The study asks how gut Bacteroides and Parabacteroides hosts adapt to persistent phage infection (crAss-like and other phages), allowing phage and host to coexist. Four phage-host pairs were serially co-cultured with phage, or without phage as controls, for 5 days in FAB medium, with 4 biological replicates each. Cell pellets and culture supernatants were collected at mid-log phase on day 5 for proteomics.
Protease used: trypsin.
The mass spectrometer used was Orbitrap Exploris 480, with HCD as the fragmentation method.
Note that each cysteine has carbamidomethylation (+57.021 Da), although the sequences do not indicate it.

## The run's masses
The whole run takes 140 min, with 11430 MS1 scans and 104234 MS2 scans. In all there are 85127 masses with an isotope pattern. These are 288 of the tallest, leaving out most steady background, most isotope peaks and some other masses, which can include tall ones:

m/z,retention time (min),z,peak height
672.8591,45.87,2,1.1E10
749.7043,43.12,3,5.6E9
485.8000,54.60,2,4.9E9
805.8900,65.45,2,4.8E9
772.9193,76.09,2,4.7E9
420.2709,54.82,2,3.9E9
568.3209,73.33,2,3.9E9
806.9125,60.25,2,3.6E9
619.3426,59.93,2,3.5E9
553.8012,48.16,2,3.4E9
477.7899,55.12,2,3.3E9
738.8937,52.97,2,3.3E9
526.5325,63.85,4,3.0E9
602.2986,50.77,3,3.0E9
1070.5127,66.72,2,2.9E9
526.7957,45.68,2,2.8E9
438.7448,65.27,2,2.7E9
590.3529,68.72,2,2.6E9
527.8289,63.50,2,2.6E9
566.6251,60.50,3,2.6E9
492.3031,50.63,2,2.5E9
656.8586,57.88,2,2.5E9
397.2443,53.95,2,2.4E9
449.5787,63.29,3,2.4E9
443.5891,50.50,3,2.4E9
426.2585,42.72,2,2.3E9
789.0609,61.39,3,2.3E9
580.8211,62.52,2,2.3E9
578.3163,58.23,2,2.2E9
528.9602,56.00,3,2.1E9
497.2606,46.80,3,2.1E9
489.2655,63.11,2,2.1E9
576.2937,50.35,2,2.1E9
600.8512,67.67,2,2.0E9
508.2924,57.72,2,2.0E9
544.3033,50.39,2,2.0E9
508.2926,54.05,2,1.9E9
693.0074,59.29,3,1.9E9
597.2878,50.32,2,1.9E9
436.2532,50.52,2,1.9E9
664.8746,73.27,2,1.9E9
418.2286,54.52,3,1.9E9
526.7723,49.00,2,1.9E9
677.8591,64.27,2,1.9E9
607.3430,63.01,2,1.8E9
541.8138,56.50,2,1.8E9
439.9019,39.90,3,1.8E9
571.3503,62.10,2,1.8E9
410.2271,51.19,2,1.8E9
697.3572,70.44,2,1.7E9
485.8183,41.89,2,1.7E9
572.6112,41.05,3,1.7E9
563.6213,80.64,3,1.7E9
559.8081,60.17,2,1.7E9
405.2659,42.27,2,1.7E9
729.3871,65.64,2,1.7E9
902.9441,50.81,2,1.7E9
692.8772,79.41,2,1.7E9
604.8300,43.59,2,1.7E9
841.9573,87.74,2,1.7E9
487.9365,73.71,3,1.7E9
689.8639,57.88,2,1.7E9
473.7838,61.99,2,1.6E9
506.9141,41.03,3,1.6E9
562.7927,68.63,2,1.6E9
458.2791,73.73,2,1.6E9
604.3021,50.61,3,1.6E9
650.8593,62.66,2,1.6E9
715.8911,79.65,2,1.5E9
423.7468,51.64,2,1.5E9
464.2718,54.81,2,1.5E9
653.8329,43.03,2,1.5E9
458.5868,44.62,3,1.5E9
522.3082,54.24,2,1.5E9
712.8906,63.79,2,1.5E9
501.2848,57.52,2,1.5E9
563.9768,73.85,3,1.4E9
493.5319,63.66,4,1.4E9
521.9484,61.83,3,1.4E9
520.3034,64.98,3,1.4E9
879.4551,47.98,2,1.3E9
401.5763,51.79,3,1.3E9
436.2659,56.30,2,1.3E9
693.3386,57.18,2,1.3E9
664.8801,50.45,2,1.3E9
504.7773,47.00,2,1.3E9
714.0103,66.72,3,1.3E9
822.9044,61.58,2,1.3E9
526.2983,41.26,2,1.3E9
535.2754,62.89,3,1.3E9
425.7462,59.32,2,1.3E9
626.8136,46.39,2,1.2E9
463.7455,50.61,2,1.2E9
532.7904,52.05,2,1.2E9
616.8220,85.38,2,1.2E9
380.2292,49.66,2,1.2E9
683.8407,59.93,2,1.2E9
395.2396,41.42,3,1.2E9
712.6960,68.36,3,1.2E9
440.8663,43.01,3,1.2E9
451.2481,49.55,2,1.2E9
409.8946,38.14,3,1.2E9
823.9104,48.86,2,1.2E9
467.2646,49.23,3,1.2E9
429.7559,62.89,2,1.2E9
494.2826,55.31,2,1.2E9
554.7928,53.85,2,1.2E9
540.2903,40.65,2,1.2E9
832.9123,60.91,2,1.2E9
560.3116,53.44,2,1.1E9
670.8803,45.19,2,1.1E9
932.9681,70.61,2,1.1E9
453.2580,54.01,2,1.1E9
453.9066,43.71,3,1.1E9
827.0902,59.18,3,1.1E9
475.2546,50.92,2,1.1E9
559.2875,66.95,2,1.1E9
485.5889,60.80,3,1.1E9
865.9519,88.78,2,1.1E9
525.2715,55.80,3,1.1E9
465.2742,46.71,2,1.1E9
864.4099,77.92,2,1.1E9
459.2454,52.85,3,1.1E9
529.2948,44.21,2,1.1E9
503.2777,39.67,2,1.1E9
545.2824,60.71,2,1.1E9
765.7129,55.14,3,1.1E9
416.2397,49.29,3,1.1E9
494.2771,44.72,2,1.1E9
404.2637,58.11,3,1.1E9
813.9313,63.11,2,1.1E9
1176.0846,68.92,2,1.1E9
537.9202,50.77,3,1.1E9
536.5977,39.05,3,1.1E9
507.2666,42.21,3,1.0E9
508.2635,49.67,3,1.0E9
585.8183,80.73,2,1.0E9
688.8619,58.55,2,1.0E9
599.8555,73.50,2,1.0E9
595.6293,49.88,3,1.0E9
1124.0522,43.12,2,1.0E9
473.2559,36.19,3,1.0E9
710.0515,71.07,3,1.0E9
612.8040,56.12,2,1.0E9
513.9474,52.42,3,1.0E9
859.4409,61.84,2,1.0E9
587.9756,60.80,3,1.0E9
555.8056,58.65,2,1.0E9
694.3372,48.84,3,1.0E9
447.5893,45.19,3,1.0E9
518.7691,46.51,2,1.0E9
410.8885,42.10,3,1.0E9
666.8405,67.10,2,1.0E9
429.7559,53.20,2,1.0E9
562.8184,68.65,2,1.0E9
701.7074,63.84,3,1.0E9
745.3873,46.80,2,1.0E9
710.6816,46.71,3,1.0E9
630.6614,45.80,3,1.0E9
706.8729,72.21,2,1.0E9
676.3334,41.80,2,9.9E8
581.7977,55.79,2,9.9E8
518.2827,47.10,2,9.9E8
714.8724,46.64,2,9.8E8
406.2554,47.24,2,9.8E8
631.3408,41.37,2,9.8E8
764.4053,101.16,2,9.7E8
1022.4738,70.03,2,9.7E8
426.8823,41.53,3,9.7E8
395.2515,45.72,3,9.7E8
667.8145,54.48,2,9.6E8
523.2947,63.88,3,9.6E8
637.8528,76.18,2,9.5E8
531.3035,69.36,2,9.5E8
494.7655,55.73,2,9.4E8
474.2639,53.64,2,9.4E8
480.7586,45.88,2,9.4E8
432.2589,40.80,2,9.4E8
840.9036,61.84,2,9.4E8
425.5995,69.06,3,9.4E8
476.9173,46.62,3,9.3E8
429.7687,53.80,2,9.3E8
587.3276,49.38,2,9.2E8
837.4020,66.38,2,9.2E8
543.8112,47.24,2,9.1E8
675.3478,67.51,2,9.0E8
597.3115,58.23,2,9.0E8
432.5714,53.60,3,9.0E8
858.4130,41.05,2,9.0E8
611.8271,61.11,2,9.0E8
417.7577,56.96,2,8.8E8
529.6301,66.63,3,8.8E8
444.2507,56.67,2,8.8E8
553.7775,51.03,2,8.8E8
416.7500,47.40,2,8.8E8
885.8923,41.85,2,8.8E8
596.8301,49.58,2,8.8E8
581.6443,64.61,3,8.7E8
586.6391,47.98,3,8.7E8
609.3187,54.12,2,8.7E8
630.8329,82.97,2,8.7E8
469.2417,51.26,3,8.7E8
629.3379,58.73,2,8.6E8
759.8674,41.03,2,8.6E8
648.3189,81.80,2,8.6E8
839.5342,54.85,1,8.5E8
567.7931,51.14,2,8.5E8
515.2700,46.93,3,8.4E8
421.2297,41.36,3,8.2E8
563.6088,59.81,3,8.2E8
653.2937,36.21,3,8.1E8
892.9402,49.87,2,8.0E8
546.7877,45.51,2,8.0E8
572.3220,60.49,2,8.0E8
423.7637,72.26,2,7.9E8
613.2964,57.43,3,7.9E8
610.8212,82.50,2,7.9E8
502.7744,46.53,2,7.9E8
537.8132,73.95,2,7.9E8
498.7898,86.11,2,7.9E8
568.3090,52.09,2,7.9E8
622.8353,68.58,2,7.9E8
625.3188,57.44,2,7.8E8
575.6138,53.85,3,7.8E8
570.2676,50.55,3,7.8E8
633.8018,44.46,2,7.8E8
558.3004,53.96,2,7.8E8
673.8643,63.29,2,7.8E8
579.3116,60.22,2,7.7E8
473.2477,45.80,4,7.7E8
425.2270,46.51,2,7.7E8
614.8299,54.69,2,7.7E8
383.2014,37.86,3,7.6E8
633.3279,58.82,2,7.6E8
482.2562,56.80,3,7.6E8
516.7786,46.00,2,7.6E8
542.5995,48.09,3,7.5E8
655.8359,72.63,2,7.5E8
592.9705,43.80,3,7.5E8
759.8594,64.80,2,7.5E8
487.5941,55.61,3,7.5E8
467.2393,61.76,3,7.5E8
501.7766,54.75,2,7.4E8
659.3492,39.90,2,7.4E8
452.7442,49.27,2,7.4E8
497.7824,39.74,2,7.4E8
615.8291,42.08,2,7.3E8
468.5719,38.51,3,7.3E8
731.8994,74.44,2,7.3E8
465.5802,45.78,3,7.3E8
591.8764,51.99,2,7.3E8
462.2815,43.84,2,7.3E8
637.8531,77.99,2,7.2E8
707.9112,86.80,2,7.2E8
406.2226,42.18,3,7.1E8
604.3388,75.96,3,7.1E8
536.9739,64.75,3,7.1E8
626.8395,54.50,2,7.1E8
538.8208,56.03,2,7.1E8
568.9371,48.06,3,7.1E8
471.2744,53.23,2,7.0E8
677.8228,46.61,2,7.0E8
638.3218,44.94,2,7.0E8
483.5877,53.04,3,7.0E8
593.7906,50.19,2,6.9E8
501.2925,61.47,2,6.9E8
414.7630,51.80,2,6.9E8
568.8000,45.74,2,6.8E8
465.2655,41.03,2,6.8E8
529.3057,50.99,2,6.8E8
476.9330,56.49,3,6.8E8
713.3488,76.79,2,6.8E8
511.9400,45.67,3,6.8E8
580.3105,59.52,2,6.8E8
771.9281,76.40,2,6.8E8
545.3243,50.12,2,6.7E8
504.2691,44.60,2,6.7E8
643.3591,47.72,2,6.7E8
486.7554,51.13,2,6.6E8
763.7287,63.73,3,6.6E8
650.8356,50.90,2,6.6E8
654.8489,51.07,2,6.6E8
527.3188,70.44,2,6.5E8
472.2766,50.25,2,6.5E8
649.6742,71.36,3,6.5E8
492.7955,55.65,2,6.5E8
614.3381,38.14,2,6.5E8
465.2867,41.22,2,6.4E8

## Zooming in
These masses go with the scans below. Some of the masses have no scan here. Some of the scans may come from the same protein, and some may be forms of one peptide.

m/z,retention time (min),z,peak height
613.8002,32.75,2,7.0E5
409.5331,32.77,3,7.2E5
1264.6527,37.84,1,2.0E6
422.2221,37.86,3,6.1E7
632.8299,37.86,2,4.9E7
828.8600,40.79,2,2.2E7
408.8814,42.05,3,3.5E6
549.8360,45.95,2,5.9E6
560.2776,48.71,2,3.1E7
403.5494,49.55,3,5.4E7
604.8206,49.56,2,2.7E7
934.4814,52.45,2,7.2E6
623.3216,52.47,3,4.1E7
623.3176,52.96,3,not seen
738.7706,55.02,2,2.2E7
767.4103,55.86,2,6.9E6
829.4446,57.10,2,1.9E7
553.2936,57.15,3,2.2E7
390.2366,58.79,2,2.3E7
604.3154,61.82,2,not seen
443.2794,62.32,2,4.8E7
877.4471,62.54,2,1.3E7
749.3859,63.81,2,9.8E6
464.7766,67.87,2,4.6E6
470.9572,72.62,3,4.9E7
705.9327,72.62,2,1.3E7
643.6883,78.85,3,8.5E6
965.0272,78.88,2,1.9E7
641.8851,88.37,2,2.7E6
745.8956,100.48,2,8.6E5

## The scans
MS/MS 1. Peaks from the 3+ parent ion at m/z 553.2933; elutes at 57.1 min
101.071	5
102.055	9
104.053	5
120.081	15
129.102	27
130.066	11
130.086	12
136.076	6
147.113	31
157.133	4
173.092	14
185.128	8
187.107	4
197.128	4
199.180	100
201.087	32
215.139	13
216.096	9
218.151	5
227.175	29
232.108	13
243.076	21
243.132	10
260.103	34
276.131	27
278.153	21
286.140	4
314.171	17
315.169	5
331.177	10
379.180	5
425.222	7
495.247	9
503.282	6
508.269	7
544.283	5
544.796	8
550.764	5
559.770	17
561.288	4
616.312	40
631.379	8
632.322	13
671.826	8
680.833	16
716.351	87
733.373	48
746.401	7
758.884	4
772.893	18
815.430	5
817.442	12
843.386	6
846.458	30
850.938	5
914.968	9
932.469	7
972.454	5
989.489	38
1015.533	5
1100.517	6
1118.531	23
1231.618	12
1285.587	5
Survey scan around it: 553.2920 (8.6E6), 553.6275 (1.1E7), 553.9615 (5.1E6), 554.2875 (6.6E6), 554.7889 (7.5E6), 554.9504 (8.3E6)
Call: IIAELEGDADKNLEK (0.99)
Explained peaks: 147.113: y1; 503.282: y4; 631.379: y5; 746.401: y6; 817.442: y7; 932.469: y8; 989.489: y9; 495.247: y9 2+; 1118.531: y10; 559.770: y10 2+; 1231.618: y11; 616.312: y11 2+; 680.833: y12 2+; 716.351: y13 2+; 772.893: y14 2+; 227.175: b2; 129.102: y1-H2O; 130.086: y1-NH3; 130.066: y2-NH3 2+; 972.454: y9-NH3; 1100.517: y10-H2O; 550.764: y10-H2O 2+; 671.826: y12-H2O 2+; 199.180: a2; 157.133: internal-IA-CO; 173.092: internal-AE-CO; 185.128: internal-IA; 201.087: internal-AE; 215.139: internal-EL-CO; 243.132: internal-EL; 314.171: internal-IAE; 102.055: immonium E

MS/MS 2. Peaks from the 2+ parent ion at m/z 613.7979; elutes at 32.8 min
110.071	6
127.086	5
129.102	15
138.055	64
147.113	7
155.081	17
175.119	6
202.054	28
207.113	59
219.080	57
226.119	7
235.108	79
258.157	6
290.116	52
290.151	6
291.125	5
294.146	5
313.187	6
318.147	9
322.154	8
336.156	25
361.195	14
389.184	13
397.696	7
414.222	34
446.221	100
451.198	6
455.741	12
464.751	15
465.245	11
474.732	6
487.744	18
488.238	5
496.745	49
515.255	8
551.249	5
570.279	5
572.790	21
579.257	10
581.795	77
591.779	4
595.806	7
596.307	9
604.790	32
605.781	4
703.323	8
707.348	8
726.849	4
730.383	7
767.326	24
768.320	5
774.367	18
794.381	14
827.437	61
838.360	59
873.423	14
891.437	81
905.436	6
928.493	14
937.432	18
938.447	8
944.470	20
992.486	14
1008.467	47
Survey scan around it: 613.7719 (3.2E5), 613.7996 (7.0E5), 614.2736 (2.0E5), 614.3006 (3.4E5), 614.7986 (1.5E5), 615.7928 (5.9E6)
Call: SFTPSKQEM(ox)R (0.99)
Explained peaks: 175.119: y1; 322.154: y2; 451.198: y3; 579.257: y4; 707.348: y5; 794.381: y6; 397.696: y6 2+; 891.437: y7; 446.221: y7 2+; 992.486: y8; 496.745: y8 2+; 570.279: y9 2+; 235.108: b2; 336.156: b3; 905.436: b8; 258.157: y2-CH4SO; 515.255: y4-CH4SO; 730.383: y6-CH4SO; 389.184: y6-NH3 2+; 827.437: y7-CH4SO; 873.423: y7-H2O; 414.222: y7-CH4SO 2+; 487.744: y8-H2O 2+; 318.147: b3-H2O; 207.113: a2; 581.795: p-CH4SO 2+; 604.790: p-H2O 2+; 313.187: internal-PSK
Another precursor seems to contribute: AM(ox)AVASEQEM(ox)K [z=2] - 147.113: y1; 219.080: b2; 290.116: b3; 294.146: y2; 551.249: y4; 767.326: y6; 838.360: y7; 937.432: y8; 1008.467: y9

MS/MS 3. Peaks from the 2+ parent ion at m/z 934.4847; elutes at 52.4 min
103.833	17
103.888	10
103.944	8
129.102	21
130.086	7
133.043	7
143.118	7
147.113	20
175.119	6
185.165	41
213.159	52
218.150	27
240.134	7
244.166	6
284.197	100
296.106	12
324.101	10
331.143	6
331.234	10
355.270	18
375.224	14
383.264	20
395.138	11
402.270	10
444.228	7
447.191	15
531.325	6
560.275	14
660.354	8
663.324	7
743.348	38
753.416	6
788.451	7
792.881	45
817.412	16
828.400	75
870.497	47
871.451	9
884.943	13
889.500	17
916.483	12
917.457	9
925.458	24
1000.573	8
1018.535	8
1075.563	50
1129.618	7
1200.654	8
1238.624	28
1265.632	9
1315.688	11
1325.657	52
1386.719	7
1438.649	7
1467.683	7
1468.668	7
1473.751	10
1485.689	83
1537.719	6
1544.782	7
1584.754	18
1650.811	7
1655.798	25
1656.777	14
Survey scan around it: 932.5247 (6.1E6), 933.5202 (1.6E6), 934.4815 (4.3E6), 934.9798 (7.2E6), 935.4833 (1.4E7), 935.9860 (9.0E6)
Call: VIAVCSYGETKEEALAK (0.90)
Explained peaks: 147.113: y1; 218.150: y2; 331.234: y3; 402.270: y4; 660.354: y6; 788.451: y7; 889.500: y8; 1018.535: y9; 1075.563: y10; 1238.624: y11; 1325.657: y12; 1485.689: y13; 743.348: y13 2+; 1584.754: y14; 792.881: y14 2+; 1655.798: y15; 828.400: y15 2+; 884.943: y16 2+; 213.159: b2; 284.197: b3; 383.264: b4; 1537.719: b14; 1650.811: b15; 129.102: y1-H2O; 130.086: y1-NH3; 1467.683: y13-H2O; 1468.668: y13-NH3; 185.165: a2; 355.270: a4; 331.143: internal-AVC; 444.228: internal-IAVC; 133.043: immonium C(cam)

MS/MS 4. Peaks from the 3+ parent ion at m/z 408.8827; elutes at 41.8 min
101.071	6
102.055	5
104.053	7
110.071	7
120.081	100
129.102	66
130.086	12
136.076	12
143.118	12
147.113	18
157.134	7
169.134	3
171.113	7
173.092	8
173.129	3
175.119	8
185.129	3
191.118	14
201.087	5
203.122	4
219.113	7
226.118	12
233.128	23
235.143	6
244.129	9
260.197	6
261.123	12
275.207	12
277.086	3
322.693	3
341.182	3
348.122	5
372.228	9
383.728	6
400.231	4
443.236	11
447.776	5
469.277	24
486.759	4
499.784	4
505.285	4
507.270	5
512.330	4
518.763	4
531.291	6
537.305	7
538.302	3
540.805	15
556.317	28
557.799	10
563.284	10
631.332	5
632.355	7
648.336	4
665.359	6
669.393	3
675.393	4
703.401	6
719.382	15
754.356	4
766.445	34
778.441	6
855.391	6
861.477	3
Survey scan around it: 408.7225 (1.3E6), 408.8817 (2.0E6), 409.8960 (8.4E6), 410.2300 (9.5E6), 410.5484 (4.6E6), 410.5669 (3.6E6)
Call: VAEM(ox)IQFDKK (0.99)
Explained peaks: 147.113: y1; 275.207: y2; 537.305: y4; 665.359: y5; 778.441: y6; 563.284: y9 2+; 171.113: b2; 129.102: y1-H2O; 130.086: y1-NH3; 372.228: y3-H2O; 648.336: y5-NH3; 861.477: y7-CH4SO; 518.763: y8-H2O 2+; 143.118: a2; 348.122: internal-AEM(ox); 101.071: immonium Q; 102.055: immonium E; 104.053: immonium M; 120.081: immonium F

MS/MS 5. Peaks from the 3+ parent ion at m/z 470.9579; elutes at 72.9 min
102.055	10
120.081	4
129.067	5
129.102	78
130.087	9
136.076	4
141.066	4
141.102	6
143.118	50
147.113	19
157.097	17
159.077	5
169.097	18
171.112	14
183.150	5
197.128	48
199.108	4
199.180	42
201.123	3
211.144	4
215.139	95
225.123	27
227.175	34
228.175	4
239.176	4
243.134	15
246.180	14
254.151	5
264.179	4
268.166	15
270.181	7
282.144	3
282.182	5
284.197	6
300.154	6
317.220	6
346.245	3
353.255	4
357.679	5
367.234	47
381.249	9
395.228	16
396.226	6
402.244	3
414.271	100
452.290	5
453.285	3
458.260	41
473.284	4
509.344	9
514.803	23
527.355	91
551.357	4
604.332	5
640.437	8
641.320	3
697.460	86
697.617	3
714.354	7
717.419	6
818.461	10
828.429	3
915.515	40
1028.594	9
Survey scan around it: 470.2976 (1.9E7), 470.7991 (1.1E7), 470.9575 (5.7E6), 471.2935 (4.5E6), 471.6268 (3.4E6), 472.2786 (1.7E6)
Call: GVLILPTLEEAKK (0.99)
Explained peaks: 147.113: y1; 346.245: y3; 604.332: y5; 717.419: y6; 818.461: y7; 915.515: y8; 458.260: y8 2+; 1028.594: y9; 514.803: y9 2+; 157.097: b2; 270.181: b3; 130.087: y1-NH3; 129.102: a2; 102.055: immonium E
Another precursor seems to contribute: ELGILPAVK [z=2] - 243.134: b2; 246.180: y2; 300.154: b3; 317.220: y3; 414.271: y4; 527.355: y5; 640.437: y6; 697.460: y7

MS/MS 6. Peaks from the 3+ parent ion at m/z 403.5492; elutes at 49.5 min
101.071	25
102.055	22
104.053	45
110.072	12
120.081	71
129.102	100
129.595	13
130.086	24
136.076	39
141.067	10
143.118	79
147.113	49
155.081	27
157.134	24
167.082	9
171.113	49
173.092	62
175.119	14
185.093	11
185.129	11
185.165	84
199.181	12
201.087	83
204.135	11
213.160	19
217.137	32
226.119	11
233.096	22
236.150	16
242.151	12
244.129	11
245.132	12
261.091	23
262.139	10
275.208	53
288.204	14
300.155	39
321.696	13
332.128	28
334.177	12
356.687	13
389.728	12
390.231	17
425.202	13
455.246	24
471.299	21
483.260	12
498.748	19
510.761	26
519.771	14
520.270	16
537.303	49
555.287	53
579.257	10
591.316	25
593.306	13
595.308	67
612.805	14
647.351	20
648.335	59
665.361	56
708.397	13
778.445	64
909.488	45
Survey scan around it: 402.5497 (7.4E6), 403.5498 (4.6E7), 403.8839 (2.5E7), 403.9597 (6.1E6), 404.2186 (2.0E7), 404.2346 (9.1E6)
Against scan 4, the neutral mass is about 16.00 Da lighter. Shared peaks include that scan's b2, y1, y2, y4, y5 and y6. Moved by the same mass, divided by the ion's charge: scan 4's y9 2+ to 555.287.
Call: VAEMIQFDKK (0.99)
Explained peaks: 147.113: y1; 275.208: y2; 390.231: y3; 537.303: y4; 665.361: y5; 778.445: y6; 389.728: y6 2+; 909.488: y7; 455.246: y7 2+; 519.771: y8 2+; 555.287: y9 2+; 171.113: b2; 300.155: b3; 129.102: y1-H2O; 130.086: y1-NH3; 129.595: y2-NH3 2+; 647.351: y5-H2O; 648.335: y5-NH3; 510.761: y8-H2O 2+; 143.118: a2; 173.092: internal-AE-CO; 201.087: internal-AE; 217.137: internal-MI-CO; 233.096: internal-EM-CO; 242.151: internal-IQ; 244.129: internal-DK; 245.132: internal-MI; 261.091: internal-EM; 332.128: internal-AEM; 101.071: immonium Q; 102.055: immonium E; 104.053: immonium M; 120.081: immonium F; 520.270: y8 2+ iso1

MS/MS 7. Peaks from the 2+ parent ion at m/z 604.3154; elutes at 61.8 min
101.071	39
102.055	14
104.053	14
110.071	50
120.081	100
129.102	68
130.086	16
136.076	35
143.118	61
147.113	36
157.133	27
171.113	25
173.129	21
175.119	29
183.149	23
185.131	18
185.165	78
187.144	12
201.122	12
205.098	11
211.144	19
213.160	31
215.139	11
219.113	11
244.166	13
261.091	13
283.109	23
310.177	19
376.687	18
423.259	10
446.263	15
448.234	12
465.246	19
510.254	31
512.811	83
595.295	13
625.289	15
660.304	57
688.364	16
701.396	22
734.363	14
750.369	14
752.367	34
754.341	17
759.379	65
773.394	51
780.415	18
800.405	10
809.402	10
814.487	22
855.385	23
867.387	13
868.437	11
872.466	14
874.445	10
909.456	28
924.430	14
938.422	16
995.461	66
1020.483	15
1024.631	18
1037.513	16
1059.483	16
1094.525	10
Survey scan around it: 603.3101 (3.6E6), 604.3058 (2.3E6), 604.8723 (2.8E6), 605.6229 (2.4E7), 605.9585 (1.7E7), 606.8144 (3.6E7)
Call: GLQEEDILYK (0.99)
Explained peaks: 147.113: y1; 310.177: y2; 423.259: y3; 780.415: y6; 909.456: y7; 1037.513: y8; 171.113: b2; 129.102: y1-H2O; 130.086: y1-NH3; 1020.483: y8-NH3; 510.254: y8-H2O 2+; 143.118: a2; 101.071: immonium Q; 102.055: immonium E; 136.076: immonium Y

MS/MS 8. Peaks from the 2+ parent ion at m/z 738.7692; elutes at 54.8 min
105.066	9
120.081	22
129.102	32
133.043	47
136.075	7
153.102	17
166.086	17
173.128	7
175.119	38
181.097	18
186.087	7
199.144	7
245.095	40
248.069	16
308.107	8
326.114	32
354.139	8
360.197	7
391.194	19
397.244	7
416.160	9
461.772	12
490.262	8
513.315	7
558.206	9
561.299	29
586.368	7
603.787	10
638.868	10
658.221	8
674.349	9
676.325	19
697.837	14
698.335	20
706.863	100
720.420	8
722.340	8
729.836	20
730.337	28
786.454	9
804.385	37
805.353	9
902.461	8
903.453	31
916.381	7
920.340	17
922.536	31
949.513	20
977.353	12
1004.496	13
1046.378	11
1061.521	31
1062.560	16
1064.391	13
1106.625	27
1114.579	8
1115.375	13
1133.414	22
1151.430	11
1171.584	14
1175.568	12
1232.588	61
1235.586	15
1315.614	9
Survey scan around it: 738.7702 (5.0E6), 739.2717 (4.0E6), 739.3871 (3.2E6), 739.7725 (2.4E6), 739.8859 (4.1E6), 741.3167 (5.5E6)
Call: VCTHCFDGSSCF (0.90)
Explained peaks: 166.086: y1; 326.114: y2; 920.340: b7; 977.353: b8; 1064.391: b9; 1151.430: b10; 308.107: y2-H2O; 1046.378: b9-H2O; 1133.414: b10-H2O; 120.081: immonium F; 133.043: immonium C(cam)

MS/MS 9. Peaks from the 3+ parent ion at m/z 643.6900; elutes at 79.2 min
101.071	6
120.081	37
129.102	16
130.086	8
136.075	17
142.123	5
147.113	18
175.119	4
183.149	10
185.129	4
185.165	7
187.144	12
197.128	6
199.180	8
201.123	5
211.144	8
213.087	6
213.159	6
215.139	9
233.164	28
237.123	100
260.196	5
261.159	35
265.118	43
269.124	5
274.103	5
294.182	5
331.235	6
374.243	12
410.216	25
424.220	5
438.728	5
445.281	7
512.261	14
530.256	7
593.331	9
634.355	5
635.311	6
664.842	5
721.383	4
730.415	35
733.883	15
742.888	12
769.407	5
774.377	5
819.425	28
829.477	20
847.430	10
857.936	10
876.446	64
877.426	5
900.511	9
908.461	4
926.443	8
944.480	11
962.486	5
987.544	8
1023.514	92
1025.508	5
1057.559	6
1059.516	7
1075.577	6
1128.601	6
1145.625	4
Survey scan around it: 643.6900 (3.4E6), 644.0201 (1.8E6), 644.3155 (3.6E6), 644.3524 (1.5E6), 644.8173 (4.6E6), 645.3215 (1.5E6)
Call: LFIAPGNAGTSAVGENVAIK (0.90)
Explained peaks: 147.113: y1; 260.196: y2; 331.235: y3; 730.415: y7; 829.477: y8; 900.511: y9; 987.544: y10; 1145.625: y12; 742.888: y16 2+; 261.159: b2; 374.243: b3; 445.281: b4; 129.102: y1-H2O; 130.086: y1-NH3; 733.883: y16-H2O 2+; 769.407: y17-H2O 2+; 233.164: a2; 269.124: internal-PGN; 120.081: immonium F
Another precursor seems to contribute: TYFGPEGELFK [z=2] - 265.118: b2; 294.182: y2; 593.331: y5; 819.425: y7; 876.446: y8; 1023.514: y9

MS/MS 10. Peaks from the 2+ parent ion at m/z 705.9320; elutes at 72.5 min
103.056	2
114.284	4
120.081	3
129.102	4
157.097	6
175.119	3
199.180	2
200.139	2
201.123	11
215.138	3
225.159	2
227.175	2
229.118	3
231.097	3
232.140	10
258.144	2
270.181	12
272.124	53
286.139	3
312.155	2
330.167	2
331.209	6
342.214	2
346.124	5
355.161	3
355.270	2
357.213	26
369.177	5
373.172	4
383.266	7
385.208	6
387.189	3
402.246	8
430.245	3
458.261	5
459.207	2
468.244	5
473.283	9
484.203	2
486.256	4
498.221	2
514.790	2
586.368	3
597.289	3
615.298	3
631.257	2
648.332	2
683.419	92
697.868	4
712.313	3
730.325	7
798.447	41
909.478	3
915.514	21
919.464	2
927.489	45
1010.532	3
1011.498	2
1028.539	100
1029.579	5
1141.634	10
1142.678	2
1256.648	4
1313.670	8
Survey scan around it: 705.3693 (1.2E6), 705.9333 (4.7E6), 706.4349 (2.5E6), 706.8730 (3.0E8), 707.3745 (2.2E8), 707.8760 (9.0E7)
Same neutral mass as scan 5, in a different charge state and at about the same time. Shared peaks include that scan's b2, b3, y8 and y8 2+.
Call: GVLILPTLEEAKK (0.90)
Explained peaks: 915.514: y8; 458.261: y8 2+; 157.097: b2; 270.181: b3; 383.266: b4; 129.102: a2; 355.270: a4
Another precursor seems to contribute: VGDITEDPIAAVGR [z=2] - 175.119: y1; 232.140: y2; 272.124: b3; 331.209: y3; 385.208: b4; 402.246: y4; 473.283: y5; 486.256: b5; 586.368: y6; 615.298: b6; 683.419: y7; 730.325: b7; 798.447: y8; 927.489: y9; 1011.498: b10; 1028.539: y10; 1256.648: y12; 1313.670: y13

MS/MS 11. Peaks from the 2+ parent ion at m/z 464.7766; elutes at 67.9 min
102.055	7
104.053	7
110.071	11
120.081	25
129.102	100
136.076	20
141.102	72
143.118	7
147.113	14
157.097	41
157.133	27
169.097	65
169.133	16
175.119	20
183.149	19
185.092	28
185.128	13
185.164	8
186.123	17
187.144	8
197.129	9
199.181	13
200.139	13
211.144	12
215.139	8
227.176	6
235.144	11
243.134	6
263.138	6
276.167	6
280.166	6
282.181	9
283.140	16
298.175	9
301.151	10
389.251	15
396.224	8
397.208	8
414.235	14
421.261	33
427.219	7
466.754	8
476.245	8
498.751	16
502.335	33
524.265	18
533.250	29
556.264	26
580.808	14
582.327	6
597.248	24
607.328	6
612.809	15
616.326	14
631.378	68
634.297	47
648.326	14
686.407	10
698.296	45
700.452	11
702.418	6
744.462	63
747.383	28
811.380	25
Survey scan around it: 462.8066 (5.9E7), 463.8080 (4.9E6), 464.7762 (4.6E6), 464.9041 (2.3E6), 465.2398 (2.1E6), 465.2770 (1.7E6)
Call: SPLELITR (0.99)
Explained peaks: 175.119: y1; 276.167: y2; 389.251: y3; 502.335: y4; 631.378: y5; 744.462: y6; 421.261: y7 2+; 185.092: b2; 298.175: b3; 427.219: b4; 280.166: b3-H2O; 157.097: a2; 102.055: immonium E

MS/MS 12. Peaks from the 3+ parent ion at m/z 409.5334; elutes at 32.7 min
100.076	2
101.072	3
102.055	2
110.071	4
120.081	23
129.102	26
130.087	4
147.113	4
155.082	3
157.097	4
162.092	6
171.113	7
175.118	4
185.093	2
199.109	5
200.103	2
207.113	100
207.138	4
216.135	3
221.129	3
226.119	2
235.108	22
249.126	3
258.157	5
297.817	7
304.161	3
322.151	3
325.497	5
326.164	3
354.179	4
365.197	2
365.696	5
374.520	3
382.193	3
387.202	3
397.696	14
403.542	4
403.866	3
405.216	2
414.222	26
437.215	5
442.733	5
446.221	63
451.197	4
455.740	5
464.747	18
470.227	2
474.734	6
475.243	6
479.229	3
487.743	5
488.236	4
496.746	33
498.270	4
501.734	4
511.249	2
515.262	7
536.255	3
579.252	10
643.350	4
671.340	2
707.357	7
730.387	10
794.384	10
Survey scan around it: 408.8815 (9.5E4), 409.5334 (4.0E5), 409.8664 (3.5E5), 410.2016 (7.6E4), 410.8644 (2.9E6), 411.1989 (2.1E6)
Same neutral mass as scan 2, in a different charge state and at about the same time. Recurring here: that scan's y2, y3, y4, y5, y6, y6 2+, y7 2+ and y8 2+.
Call: SFTPSKQEM(ox)R (0.99)
Explained peaks: 175.118: y1; 322.151: y2; 451.197: y3; 579.252: y4; 707.357: y5; 354.179: y5 2+; 794.384: y6; 397.696: y6 2+; 446.221: y7 2+; 297.817: y7 3+; 496.746: y8 2+; 235.108: b2; 258.157: y2-CH4SO; 387.202: y3-CH4SO; 515.262: y4-CH4SO; 643.350: y5-CH4SO; 730.387: y6-CH4SO; 365.696: y6-CH4SO 2+; 414.222: y7-CH4SO 2+; 437.215: y7-H2O 2+; 464.747: y8-CH4SO 2+; 487.743: y8-H2O 2+; 488.236: y8-NH3 2+; 207.113: a2; 157.097: internal-PS-CO; 171.113: internal-TP-CO; 185.093: internal-PS; 199.109: internal-TP; 216.135: internal-SK; 101.072: immonium Q; 102.055: immonium E; 120.081: immonium F

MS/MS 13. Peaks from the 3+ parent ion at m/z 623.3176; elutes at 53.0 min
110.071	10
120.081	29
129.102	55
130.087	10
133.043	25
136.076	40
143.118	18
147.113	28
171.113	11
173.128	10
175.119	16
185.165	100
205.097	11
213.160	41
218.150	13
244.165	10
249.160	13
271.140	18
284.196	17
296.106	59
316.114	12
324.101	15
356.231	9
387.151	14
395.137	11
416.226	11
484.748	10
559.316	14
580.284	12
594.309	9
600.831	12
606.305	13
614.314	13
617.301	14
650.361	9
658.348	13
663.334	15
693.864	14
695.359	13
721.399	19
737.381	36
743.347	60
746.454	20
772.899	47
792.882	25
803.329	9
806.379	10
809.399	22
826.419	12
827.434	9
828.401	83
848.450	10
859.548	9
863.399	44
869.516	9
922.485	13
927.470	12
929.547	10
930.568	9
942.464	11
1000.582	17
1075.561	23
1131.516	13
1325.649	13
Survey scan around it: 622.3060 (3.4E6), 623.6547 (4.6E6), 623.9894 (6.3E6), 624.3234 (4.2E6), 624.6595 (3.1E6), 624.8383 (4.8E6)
The same neutral mass as scan 3, at another charge. The peaks in common include scan 3's b3, y1, y2, y10, y12, y13 2+, y14 2+ and y15 2+.
Call: VIAVCSYGETKEEALAK (0.90)
Explained peaks: 147.113: y1; 218.150: y2; 1075.561: y10; 1325.649: y12; 663.334: y12 2+; 743.347: y13 2+; 792.882: y14 2+; 828.401: y15 2+; 213.160: b2; 284.196: b3; 129.102: y1-H2O; 130.087: y1-NH3; 185.165: a2; 133.043: immonium C(cam); 136.076: immonium Y
Another precursor seems to contribute: DEAAIATALSKR [z=2] - 175.119: y1; 316.114: b3; 387.151: b4; 746.454: y7; 930.568: y9

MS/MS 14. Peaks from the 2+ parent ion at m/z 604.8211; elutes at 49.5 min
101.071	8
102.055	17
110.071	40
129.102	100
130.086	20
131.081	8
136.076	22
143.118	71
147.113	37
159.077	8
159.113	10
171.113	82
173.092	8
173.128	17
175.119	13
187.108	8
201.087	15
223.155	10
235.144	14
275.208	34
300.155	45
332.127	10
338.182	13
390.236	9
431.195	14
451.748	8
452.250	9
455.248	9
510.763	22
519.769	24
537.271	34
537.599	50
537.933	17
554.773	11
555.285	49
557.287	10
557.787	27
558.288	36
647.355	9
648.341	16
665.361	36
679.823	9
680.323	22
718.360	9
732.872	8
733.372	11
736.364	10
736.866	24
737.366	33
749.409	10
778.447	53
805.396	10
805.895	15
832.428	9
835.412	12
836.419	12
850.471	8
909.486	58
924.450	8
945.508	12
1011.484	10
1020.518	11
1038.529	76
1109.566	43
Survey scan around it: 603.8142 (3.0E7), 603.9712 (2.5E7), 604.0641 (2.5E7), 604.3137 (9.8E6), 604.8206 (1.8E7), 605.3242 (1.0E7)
The same neutral mass as scan 6, in a different charge state and at about the same time. Shared peaks include that scan's y2, y3, y5, y6, y7, y7 2+, y8 2+ and y9 2+.
Call: VAEMIQFDKK (0.99)
Explained peaks: 147.113: y1; 275.208: y2; 390.236: y3; 665.361: y5; 778.447: y6; 909.486: y7; 455.248: y7 2+; 1038.529: y8; 519.769: y8 2+; 1109.566: y9; 555.285: y9 2+; 171.113: b2; 300.155: b3; 431.195: b4; 129.102: y1-H2O; 130.086: y1-NH3; 647.355: y5-H2O; 648.341: y5-NH3; 1020.518: y8-H2O; 510.763: y8-H2O 2+; 143.118: a2; 173.092: internal-AE-CO; 201.087: internal-AE; 332.127: internal-AEM; 101.071: immonium Q; 102.055: immonium E

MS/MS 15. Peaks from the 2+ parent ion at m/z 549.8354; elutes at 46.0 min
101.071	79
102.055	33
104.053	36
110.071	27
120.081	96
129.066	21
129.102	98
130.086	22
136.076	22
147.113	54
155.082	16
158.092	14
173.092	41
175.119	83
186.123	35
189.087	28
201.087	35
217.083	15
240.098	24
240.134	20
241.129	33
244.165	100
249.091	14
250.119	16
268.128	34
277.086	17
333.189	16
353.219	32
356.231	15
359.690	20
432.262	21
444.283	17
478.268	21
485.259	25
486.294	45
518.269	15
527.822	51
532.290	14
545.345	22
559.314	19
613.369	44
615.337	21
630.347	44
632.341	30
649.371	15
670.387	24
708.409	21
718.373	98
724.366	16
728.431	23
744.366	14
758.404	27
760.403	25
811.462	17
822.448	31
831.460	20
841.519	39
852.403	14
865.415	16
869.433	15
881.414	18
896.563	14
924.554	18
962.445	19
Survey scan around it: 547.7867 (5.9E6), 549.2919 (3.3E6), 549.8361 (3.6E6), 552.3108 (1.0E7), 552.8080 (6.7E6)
Call: TRIIEPTIR (0.99)
Explained peaks: 175.119: y1; 486.294: y4; 615.337: y5; 728.431: y6; 841.519: y7; 613.369: b5; 811.462: b7; 924.554: b8; 158.092: y1-NH3; 241.129: b2-NH3; 102.055: immonium E
Another precursor seems to contribute: KVQEFQQQADSLPK [z=3] - 147.113: y1; 244.165: y2; 356.231: b3; 444.283: y4; 630.347: y6; 632.341: b5; 758.404: y7; 760.403: b6

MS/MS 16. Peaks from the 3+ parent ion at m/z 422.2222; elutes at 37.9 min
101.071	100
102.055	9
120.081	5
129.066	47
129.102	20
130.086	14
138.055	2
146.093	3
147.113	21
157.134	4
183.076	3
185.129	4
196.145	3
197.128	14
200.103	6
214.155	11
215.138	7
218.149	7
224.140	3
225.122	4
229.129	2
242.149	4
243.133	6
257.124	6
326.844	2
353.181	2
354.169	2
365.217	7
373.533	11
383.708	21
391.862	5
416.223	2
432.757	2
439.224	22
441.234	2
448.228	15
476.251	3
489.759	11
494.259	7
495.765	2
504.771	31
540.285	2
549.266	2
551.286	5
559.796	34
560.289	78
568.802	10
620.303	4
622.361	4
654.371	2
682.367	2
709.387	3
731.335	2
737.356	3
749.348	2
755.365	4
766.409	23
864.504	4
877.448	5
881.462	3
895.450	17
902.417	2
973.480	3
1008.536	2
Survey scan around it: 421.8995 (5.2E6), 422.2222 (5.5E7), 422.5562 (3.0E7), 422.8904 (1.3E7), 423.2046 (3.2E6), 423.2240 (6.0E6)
Call: GAQLEGSKEFAK (0.99)
Explained peaks: 147.113: y1; 218.149: y2; 365.217: y3; 494.259: y4; 622.361: y5; 709.387: y6; 766.409: y7; 383.708: y7 2+; 895.450: y8; 448.228: y8 2+; 1008.536: y9; 504.771: y9 2+; 568.802: y10 2+; 129.066: b2; 257.124: b3; 129.102: y1-H2O; 130.086: y1-NH3; 476.251: y4-H2O; 877.448: y8-H2O; 439.224: y8-H2O 2+; 495.765: y9-H2O 2+; 559.796: y10-H2O 2+; 560.289: y10-NH3 2+; 353.181: b4-NH3; 101.071: a2; 229.129: a3; 416.223: p-H2O 3+; 200.103: internal-AQ; 214.155: internal-QL-CO; 215.138: internal-LE-CO; 225.122: internal-LE-H2O; 242.149: internal-QL; 243.133: internal-LE; 102.055: immonium E; 120.081: immonium F

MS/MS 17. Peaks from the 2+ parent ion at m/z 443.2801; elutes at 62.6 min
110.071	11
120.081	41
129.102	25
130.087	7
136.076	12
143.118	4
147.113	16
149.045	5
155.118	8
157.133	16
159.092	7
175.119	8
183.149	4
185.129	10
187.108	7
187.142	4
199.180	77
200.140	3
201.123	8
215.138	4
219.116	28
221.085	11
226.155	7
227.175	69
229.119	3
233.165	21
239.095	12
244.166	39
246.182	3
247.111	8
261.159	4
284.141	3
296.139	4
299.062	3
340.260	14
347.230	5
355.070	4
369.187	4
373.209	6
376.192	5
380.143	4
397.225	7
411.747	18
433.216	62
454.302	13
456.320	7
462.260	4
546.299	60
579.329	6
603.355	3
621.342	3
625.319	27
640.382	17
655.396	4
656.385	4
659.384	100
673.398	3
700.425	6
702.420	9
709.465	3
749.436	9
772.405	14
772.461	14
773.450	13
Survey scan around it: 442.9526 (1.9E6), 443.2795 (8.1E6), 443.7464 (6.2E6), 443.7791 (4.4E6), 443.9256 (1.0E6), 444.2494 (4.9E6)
Call: ILLLGSGGR (0.90)
Explained peaks: 175.119: y1; 376.192: y4; 433.216: y5; 546.299: y6; 659.384: y7; 772.461: y8; 227.175: b2; 340.260: b3; 199.180: a2

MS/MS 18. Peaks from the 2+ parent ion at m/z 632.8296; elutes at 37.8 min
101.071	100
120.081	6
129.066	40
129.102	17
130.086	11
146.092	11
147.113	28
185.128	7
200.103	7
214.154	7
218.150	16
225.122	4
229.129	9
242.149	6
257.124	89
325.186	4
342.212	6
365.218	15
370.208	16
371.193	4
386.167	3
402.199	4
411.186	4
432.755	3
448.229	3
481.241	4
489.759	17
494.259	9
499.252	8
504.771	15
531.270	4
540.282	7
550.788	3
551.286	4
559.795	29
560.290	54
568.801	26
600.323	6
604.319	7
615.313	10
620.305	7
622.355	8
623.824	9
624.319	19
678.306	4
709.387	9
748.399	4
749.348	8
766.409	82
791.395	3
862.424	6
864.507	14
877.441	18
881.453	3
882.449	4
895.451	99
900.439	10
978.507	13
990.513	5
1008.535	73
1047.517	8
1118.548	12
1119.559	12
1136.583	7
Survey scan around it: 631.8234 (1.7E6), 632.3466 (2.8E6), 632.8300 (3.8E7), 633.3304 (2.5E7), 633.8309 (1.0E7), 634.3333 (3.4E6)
Same neutral mass as scan 16, in a different charge state and at about the same time. The peaks in common include scan 16's y5, y6, y7, y8, y8 2+, y9, y9 2+ and y10 2+.
Call: GAQLEGSKEFAK (0.99)
Explained peaks: 147.113: y1; 218.150: y2; 365.218: y3; 494.259: y4; 622.355: y5; 709.387: y6; 766.409: y7; 895.451: y8; 448.229: y8 2+; 1008.535: y9; 504.771: y9 2+; 1136.583: y10; 568.801: y10 2+; 604.319: y11 2+; 129.066: b2; 257.124: b3; 370.208: b4; 499.252: b5; 900.439: b9; 1047.517: b10; 1118.548: b11; 129.102: y1-H2O; 130.086: y1-NH3; 748.399: y7-H2O; 877.441: y8-H2O; 1119.559: y10-NH3; 559.795: y10-H2O 2+; 560.290: y10-NH3 2+; 481.241: b5-H2O; 101.071: a2; 229.129: a3; 342.212: a4; 623.824: p-H2O 2+; 624.319: p-NH3 2+; 200.103: internal-AQ; 214.154: internal-QL-CO; 242.149: internal-QL; 371.193: internal-QLE; 402.199: internal-EGSK; 120.081: immonium F

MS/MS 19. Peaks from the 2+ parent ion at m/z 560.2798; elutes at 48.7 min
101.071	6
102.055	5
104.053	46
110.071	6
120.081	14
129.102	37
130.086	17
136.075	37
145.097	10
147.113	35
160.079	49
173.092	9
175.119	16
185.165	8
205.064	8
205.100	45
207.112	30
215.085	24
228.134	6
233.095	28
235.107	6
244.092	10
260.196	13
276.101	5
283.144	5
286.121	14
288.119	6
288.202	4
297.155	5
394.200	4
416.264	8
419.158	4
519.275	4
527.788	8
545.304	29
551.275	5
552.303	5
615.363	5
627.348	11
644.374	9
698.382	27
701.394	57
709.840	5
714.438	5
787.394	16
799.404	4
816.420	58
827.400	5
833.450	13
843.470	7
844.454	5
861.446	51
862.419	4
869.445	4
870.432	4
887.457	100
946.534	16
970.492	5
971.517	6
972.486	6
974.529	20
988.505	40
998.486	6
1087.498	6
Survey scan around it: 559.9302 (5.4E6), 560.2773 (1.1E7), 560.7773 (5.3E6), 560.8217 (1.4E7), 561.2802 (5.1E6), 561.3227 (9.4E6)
Call: MTADGVEQLR (0.90)
Explained peaks: 175.119: y1; 288.202: y2; 416.264: y3; 545.304: y4; 644.374: y5; 701.394: y6; 816.420: y7; 887.457: y8; 988.505: y9; 233.095: b2; 419.158: b4; 627.348: y5-NH3; 869.445: y8-H2O; 870.432: y8-NH3; 970.492: y9-H2O; 215.085: b2-H2O; 286.121: b3-H2O; 205.100: a2; 551.275: p-H2O 2+; 145.097: internal-TA-CO; 173.092: internal-TA; 244.092: internal-ADG; 288.119: internal-TAD; 101.071: immonium Q; 102.055: immonium E; 104.053: immonium M

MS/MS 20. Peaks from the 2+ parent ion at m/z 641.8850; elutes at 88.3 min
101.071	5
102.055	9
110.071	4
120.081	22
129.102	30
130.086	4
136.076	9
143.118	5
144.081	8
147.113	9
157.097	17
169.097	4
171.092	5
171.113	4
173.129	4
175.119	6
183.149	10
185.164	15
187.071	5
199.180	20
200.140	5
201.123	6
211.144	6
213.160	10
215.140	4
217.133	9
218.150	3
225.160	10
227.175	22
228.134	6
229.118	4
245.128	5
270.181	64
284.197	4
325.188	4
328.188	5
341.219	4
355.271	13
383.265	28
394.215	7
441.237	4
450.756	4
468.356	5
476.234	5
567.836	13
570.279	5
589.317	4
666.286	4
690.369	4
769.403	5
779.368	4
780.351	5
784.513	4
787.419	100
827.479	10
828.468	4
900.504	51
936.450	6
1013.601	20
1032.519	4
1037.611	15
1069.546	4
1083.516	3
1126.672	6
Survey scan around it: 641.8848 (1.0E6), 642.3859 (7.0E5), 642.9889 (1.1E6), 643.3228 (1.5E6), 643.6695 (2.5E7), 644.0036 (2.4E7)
Compared with scan 10, the neutral mass is about 128.09 Da lighter. The peaks in common include that scan's b2, b3 and b4. Shifted by that mass, divided by the ion's charge: that scan's y8 to 787.419 (y7 here), y8 2+ to 394.215 (y7 2+ here).
Call: GVLILPTLEEAK (0.99)
Explained peaks: 147.113: y1; 218.150: y2; 476.234: y4; 589.317: y5; 690.369: y6; 787.419: y7; 394.215: y7 2+; 900.504: y8; 450.756: y8 2+; 1126.672: y10; 157.097: b2; 270.181: b3; 383.265: b4; 130.086: y1-NH3; 200.140: y2-H2O; 201.123: y2-NH3; 769.403: y7-H2O; 129.102: a2; 355.271: a4; 183.149: internal-LP-CO; 185.164: internal-VL-CO; 199.180: internal-LI-CO; 211.144: internal-LP; 213.160: internal-VL; 215.140: internal-TL; 227.175: internal-LI; 441.237: internal-PTLE; 570.279: internal-PTLEE; 102.055: immonium E

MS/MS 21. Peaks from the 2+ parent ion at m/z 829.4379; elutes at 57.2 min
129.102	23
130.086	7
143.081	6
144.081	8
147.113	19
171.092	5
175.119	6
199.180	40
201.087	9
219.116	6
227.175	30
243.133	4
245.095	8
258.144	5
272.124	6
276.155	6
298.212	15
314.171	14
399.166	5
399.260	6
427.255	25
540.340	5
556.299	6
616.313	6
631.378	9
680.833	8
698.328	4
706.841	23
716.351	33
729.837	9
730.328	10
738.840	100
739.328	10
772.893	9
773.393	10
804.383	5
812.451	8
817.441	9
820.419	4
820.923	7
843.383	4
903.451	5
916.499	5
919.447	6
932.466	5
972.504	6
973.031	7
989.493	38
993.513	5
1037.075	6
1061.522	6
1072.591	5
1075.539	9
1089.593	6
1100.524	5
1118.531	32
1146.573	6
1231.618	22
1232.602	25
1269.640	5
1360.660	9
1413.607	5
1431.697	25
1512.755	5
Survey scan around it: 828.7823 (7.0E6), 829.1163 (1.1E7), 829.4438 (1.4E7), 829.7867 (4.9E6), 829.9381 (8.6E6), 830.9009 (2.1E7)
Same neutral mass as scan 1, in a different charge state and at about the same time. The peaks in common include scan 1's y8, y9, y10, y11, y11 2+, y12 2+, y13 2+ and y14 2+.
Call: IIAELEGDADKNLEK (0.99)
Explained peaks: 147.113: y1; 276.155: y2; 631.378: y5; 817.441: y7; 932.466: y8; 989.493: y9; 1118.531: y10; 1231.618: y11; 616.313: y11 2+; 1360.660: y12; 680.833: y12 2+; 1431.697: y13; 716.351: y13 2+; 772.893: y14 2+; 227.175: b2; 298.212: b3; 427.255: b4; 540.340: b5; 1269.640: b12; 129.102: y1-H2O; 130.086: y1-NH3; 258.144: y2-H2O; 1100.524: y10-H2O; 199.180: a2; 399.260: a4; 820.923: p-NH3 2+; 201.087: internal-AE; 243.133: internal-EL; 314.171: internal-IAE; 773.393: y14 2+ iso1

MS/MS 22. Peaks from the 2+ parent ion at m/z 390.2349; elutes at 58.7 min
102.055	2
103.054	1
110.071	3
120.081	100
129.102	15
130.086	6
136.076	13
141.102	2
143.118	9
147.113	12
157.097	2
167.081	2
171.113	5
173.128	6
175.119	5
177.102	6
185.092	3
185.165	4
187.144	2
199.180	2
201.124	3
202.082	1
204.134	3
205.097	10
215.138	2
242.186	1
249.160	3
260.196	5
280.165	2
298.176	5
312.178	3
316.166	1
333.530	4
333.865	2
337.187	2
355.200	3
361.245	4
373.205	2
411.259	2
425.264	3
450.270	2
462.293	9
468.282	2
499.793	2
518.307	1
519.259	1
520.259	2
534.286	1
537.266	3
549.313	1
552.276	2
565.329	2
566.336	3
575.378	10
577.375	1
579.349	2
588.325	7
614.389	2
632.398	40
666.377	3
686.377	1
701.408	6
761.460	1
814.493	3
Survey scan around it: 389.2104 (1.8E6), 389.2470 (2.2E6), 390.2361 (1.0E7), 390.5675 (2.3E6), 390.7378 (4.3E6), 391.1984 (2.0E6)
Call: FGLTTLK (0.99)
Explained peaks: 147.113: y1; 260.196: y2; 361.245: y3; 462.293: y4; 575.378: y5; 632.398: y6; 205.097: b2; 129.102: y1-H2O; 130.086: y1-NH3; 242.186: y2-H2O; 614.389: y6-H2O; 177.102: a2; 143.118: internal-GL-CO; 171.113: internal-GL; 187.144: internal-LT-CO; 215.138: internal-LT; 120.081: immonium F

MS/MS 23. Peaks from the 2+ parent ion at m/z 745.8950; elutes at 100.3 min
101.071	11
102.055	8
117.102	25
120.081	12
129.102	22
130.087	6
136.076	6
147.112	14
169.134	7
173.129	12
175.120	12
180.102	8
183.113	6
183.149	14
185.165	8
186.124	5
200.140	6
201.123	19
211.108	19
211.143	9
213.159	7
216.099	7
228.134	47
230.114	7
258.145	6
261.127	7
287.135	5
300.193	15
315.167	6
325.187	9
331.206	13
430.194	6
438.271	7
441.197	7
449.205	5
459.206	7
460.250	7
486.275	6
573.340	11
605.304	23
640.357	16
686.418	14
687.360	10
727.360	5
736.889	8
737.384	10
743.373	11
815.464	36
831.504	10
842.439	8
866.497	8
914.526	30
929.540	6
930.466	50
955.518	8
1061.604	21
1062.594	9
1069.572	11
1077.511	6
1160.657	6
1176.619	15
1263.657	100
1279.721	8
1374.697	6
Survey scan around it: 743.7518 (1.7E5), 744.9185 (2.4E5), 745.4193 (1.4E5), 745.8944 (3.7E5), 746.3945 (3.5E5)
Call: VQSDFVELLEGVR (0.99)
Explained peaks: 175.120: y1; 331.206: y3; 460.250: y4; 573.340: y5; 686.418: y6; 815.464: y7; 914.526: y8; 1061.604: y9; 1176.619: y10; 1263.657: y11; 228.134: b2; 315.167: b3; 430.194: b4; 1374.697: y12-NH3; 687.360: y12-H2O 2+; 211.108: b2-NH3; 200.140: a2; 736.889: p-H2O 2+; 737.384: p-NH3 2+; 216.099: internal-QS; 449.205: internal-SDFV; 101.071: immonium Q; 102.055: immonium E; 120.081: immonium F

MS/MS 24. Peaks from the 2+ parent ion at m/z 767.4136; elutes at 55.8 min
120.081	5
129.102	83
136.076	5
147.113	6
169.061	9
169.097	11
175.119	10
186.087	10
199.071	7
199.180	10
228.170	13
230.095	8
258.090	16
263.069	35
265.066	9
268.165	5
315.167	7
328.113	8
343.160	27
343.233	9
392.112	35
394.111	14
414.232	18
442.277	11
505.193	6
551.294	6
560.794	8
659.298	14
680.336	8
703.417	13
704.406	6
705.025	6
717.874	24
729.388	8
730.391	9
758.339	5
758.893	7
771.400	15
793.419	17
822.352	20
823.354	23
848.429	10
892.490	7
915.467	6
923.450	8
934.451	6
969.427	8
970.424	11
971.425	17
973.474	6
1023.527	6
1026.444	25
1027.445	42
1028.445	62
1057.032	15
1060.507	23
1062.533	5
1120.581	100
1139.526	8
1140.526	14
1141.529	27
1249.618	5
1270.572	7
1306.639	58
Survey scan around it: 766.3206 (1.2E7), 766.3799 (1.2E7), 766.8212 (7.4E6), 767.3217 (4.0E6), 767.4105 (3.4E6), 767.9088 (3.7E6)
Call: VKGEPMVIEYNVR (0.90)
Explained peaks: 175.119: y1; 551.294: y4; 680.336: y5; 793.419: y6; 892.490: y7; 1023.527: y8; 1120.581: y9; 560.794: y9 2+; 1249.618: y10; 1306.639: y11; 717.874: y12 2+; 228.170: b2; 414.232: b4; 268.165: b3-NH3; 758.893: p-NH3 2+; 315.167: internal-KGE; 136.076: immonium Y
Another precursor seems to contribute: M(ox)DELGFGNCTNTR [z=2] - 263.069: b2; 392.112: b3; 505.193: b4; 822.352: y7; 1026.444: y9; 1139.526: y10

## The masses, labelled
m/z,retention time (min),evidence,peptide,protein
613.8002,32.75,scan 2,SFTPSKQEM(ox)R,Amidophosphoribosyltransferase (A0A3E4IDD2)
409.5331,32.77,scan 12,SFTPSKQEM(ox)R,Amidophosphoribosyltransferase (A0A3E4IDD2)
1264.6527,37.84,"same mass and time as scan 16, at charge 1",GAQLEGSKEFAK,purD
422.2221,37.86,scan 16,GAQLEGSKEFAK,purD
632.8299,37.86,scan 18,GAQLEGSKEFAK,purD
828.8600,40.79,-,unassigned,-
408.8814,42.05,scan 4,VAEM(ox)IQFDKK,purD
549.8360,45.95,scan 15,TRIIEPTIR,purD
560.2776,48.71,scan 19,MTADGVEQLR,Amidophosphoribosyltransferase (A0A3E4IDD2)
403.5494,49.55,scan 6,VAEMIQFDKK,purD
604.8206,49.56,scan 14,VAEMIQFDKK,purD
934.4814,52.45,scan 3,VIAVCSYGETKEEALAK,purD
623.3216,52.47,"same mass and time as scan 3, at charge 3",VIAVCSYGETKEEALAK,purD
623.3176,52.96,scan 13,VIAVCSYGETKEEALAK,purD
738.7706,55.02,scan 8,VCTHCFDGSSCF,Amidophosphoribosyltransferase (A0A3E4IDD2)
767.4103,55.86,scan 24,VKGEPMVIEYNVR,purD
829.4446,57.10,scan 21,IIAELEGDADKNLEK,Amidophosphoribosyltransferase (A0A3E4IDD2)
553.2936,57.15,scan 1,IIAELEGDADKNLEK,Amidophosphoribosyltransferase (A0A3E4IDD2)
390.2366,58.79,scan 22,FGLTTLK,Amidophosphoribosyltransferase (A0A3E4IDD2)
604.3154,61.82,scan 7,GLQEEDILYK,purD
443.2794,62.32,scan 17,ILLLGSGGR,purD
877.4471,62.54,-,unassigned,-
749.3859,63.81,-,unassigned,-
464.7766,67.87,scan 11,SPLELITR,Amidophosphoribosyltransferase (A0A3E4IDD2)
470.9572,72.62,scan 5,GVLILPTLEEAKK,purD
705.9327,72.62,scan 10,GVLILPTLEEAKK,purD
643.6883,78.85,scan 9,LFIAPGNAGTSAVGENVAIK,purD
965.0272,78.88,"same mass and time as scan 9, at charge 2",LFIAPGNAGTSAVGENVAIK,purD
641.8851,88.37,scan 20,GVLILPTLEEAK,purD
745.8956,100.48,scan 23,VQSDFVELLEGVR,purD

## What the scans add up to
- Scans 1, 2, 8, 11, 12, 19, 21 and 22: 6 peptides of Amidophosphoribosyltransferase (DWX27_04590, A0A3E4IDD2, Bacteroides intestinalis). These scans cover residues 217-226, 312-321, 392-399, 401-415, 435-441 and 459-470 of its 470 residues.
- Scans 3, 4, 5, 6, 7, 9, 10, 13, 14, 15, 16, 17, 18, 20, 23 and 24: 11 peptides of Phosphoribosylamine--glycine ligase (purD, A0A414KYW1, Bacteroides intestinalis). These scans cover residues 3-11, 28-47, 100-111, 158-170, 252-270, 280-292, 305-317, 385-401 and 405-414 of its 424 residues.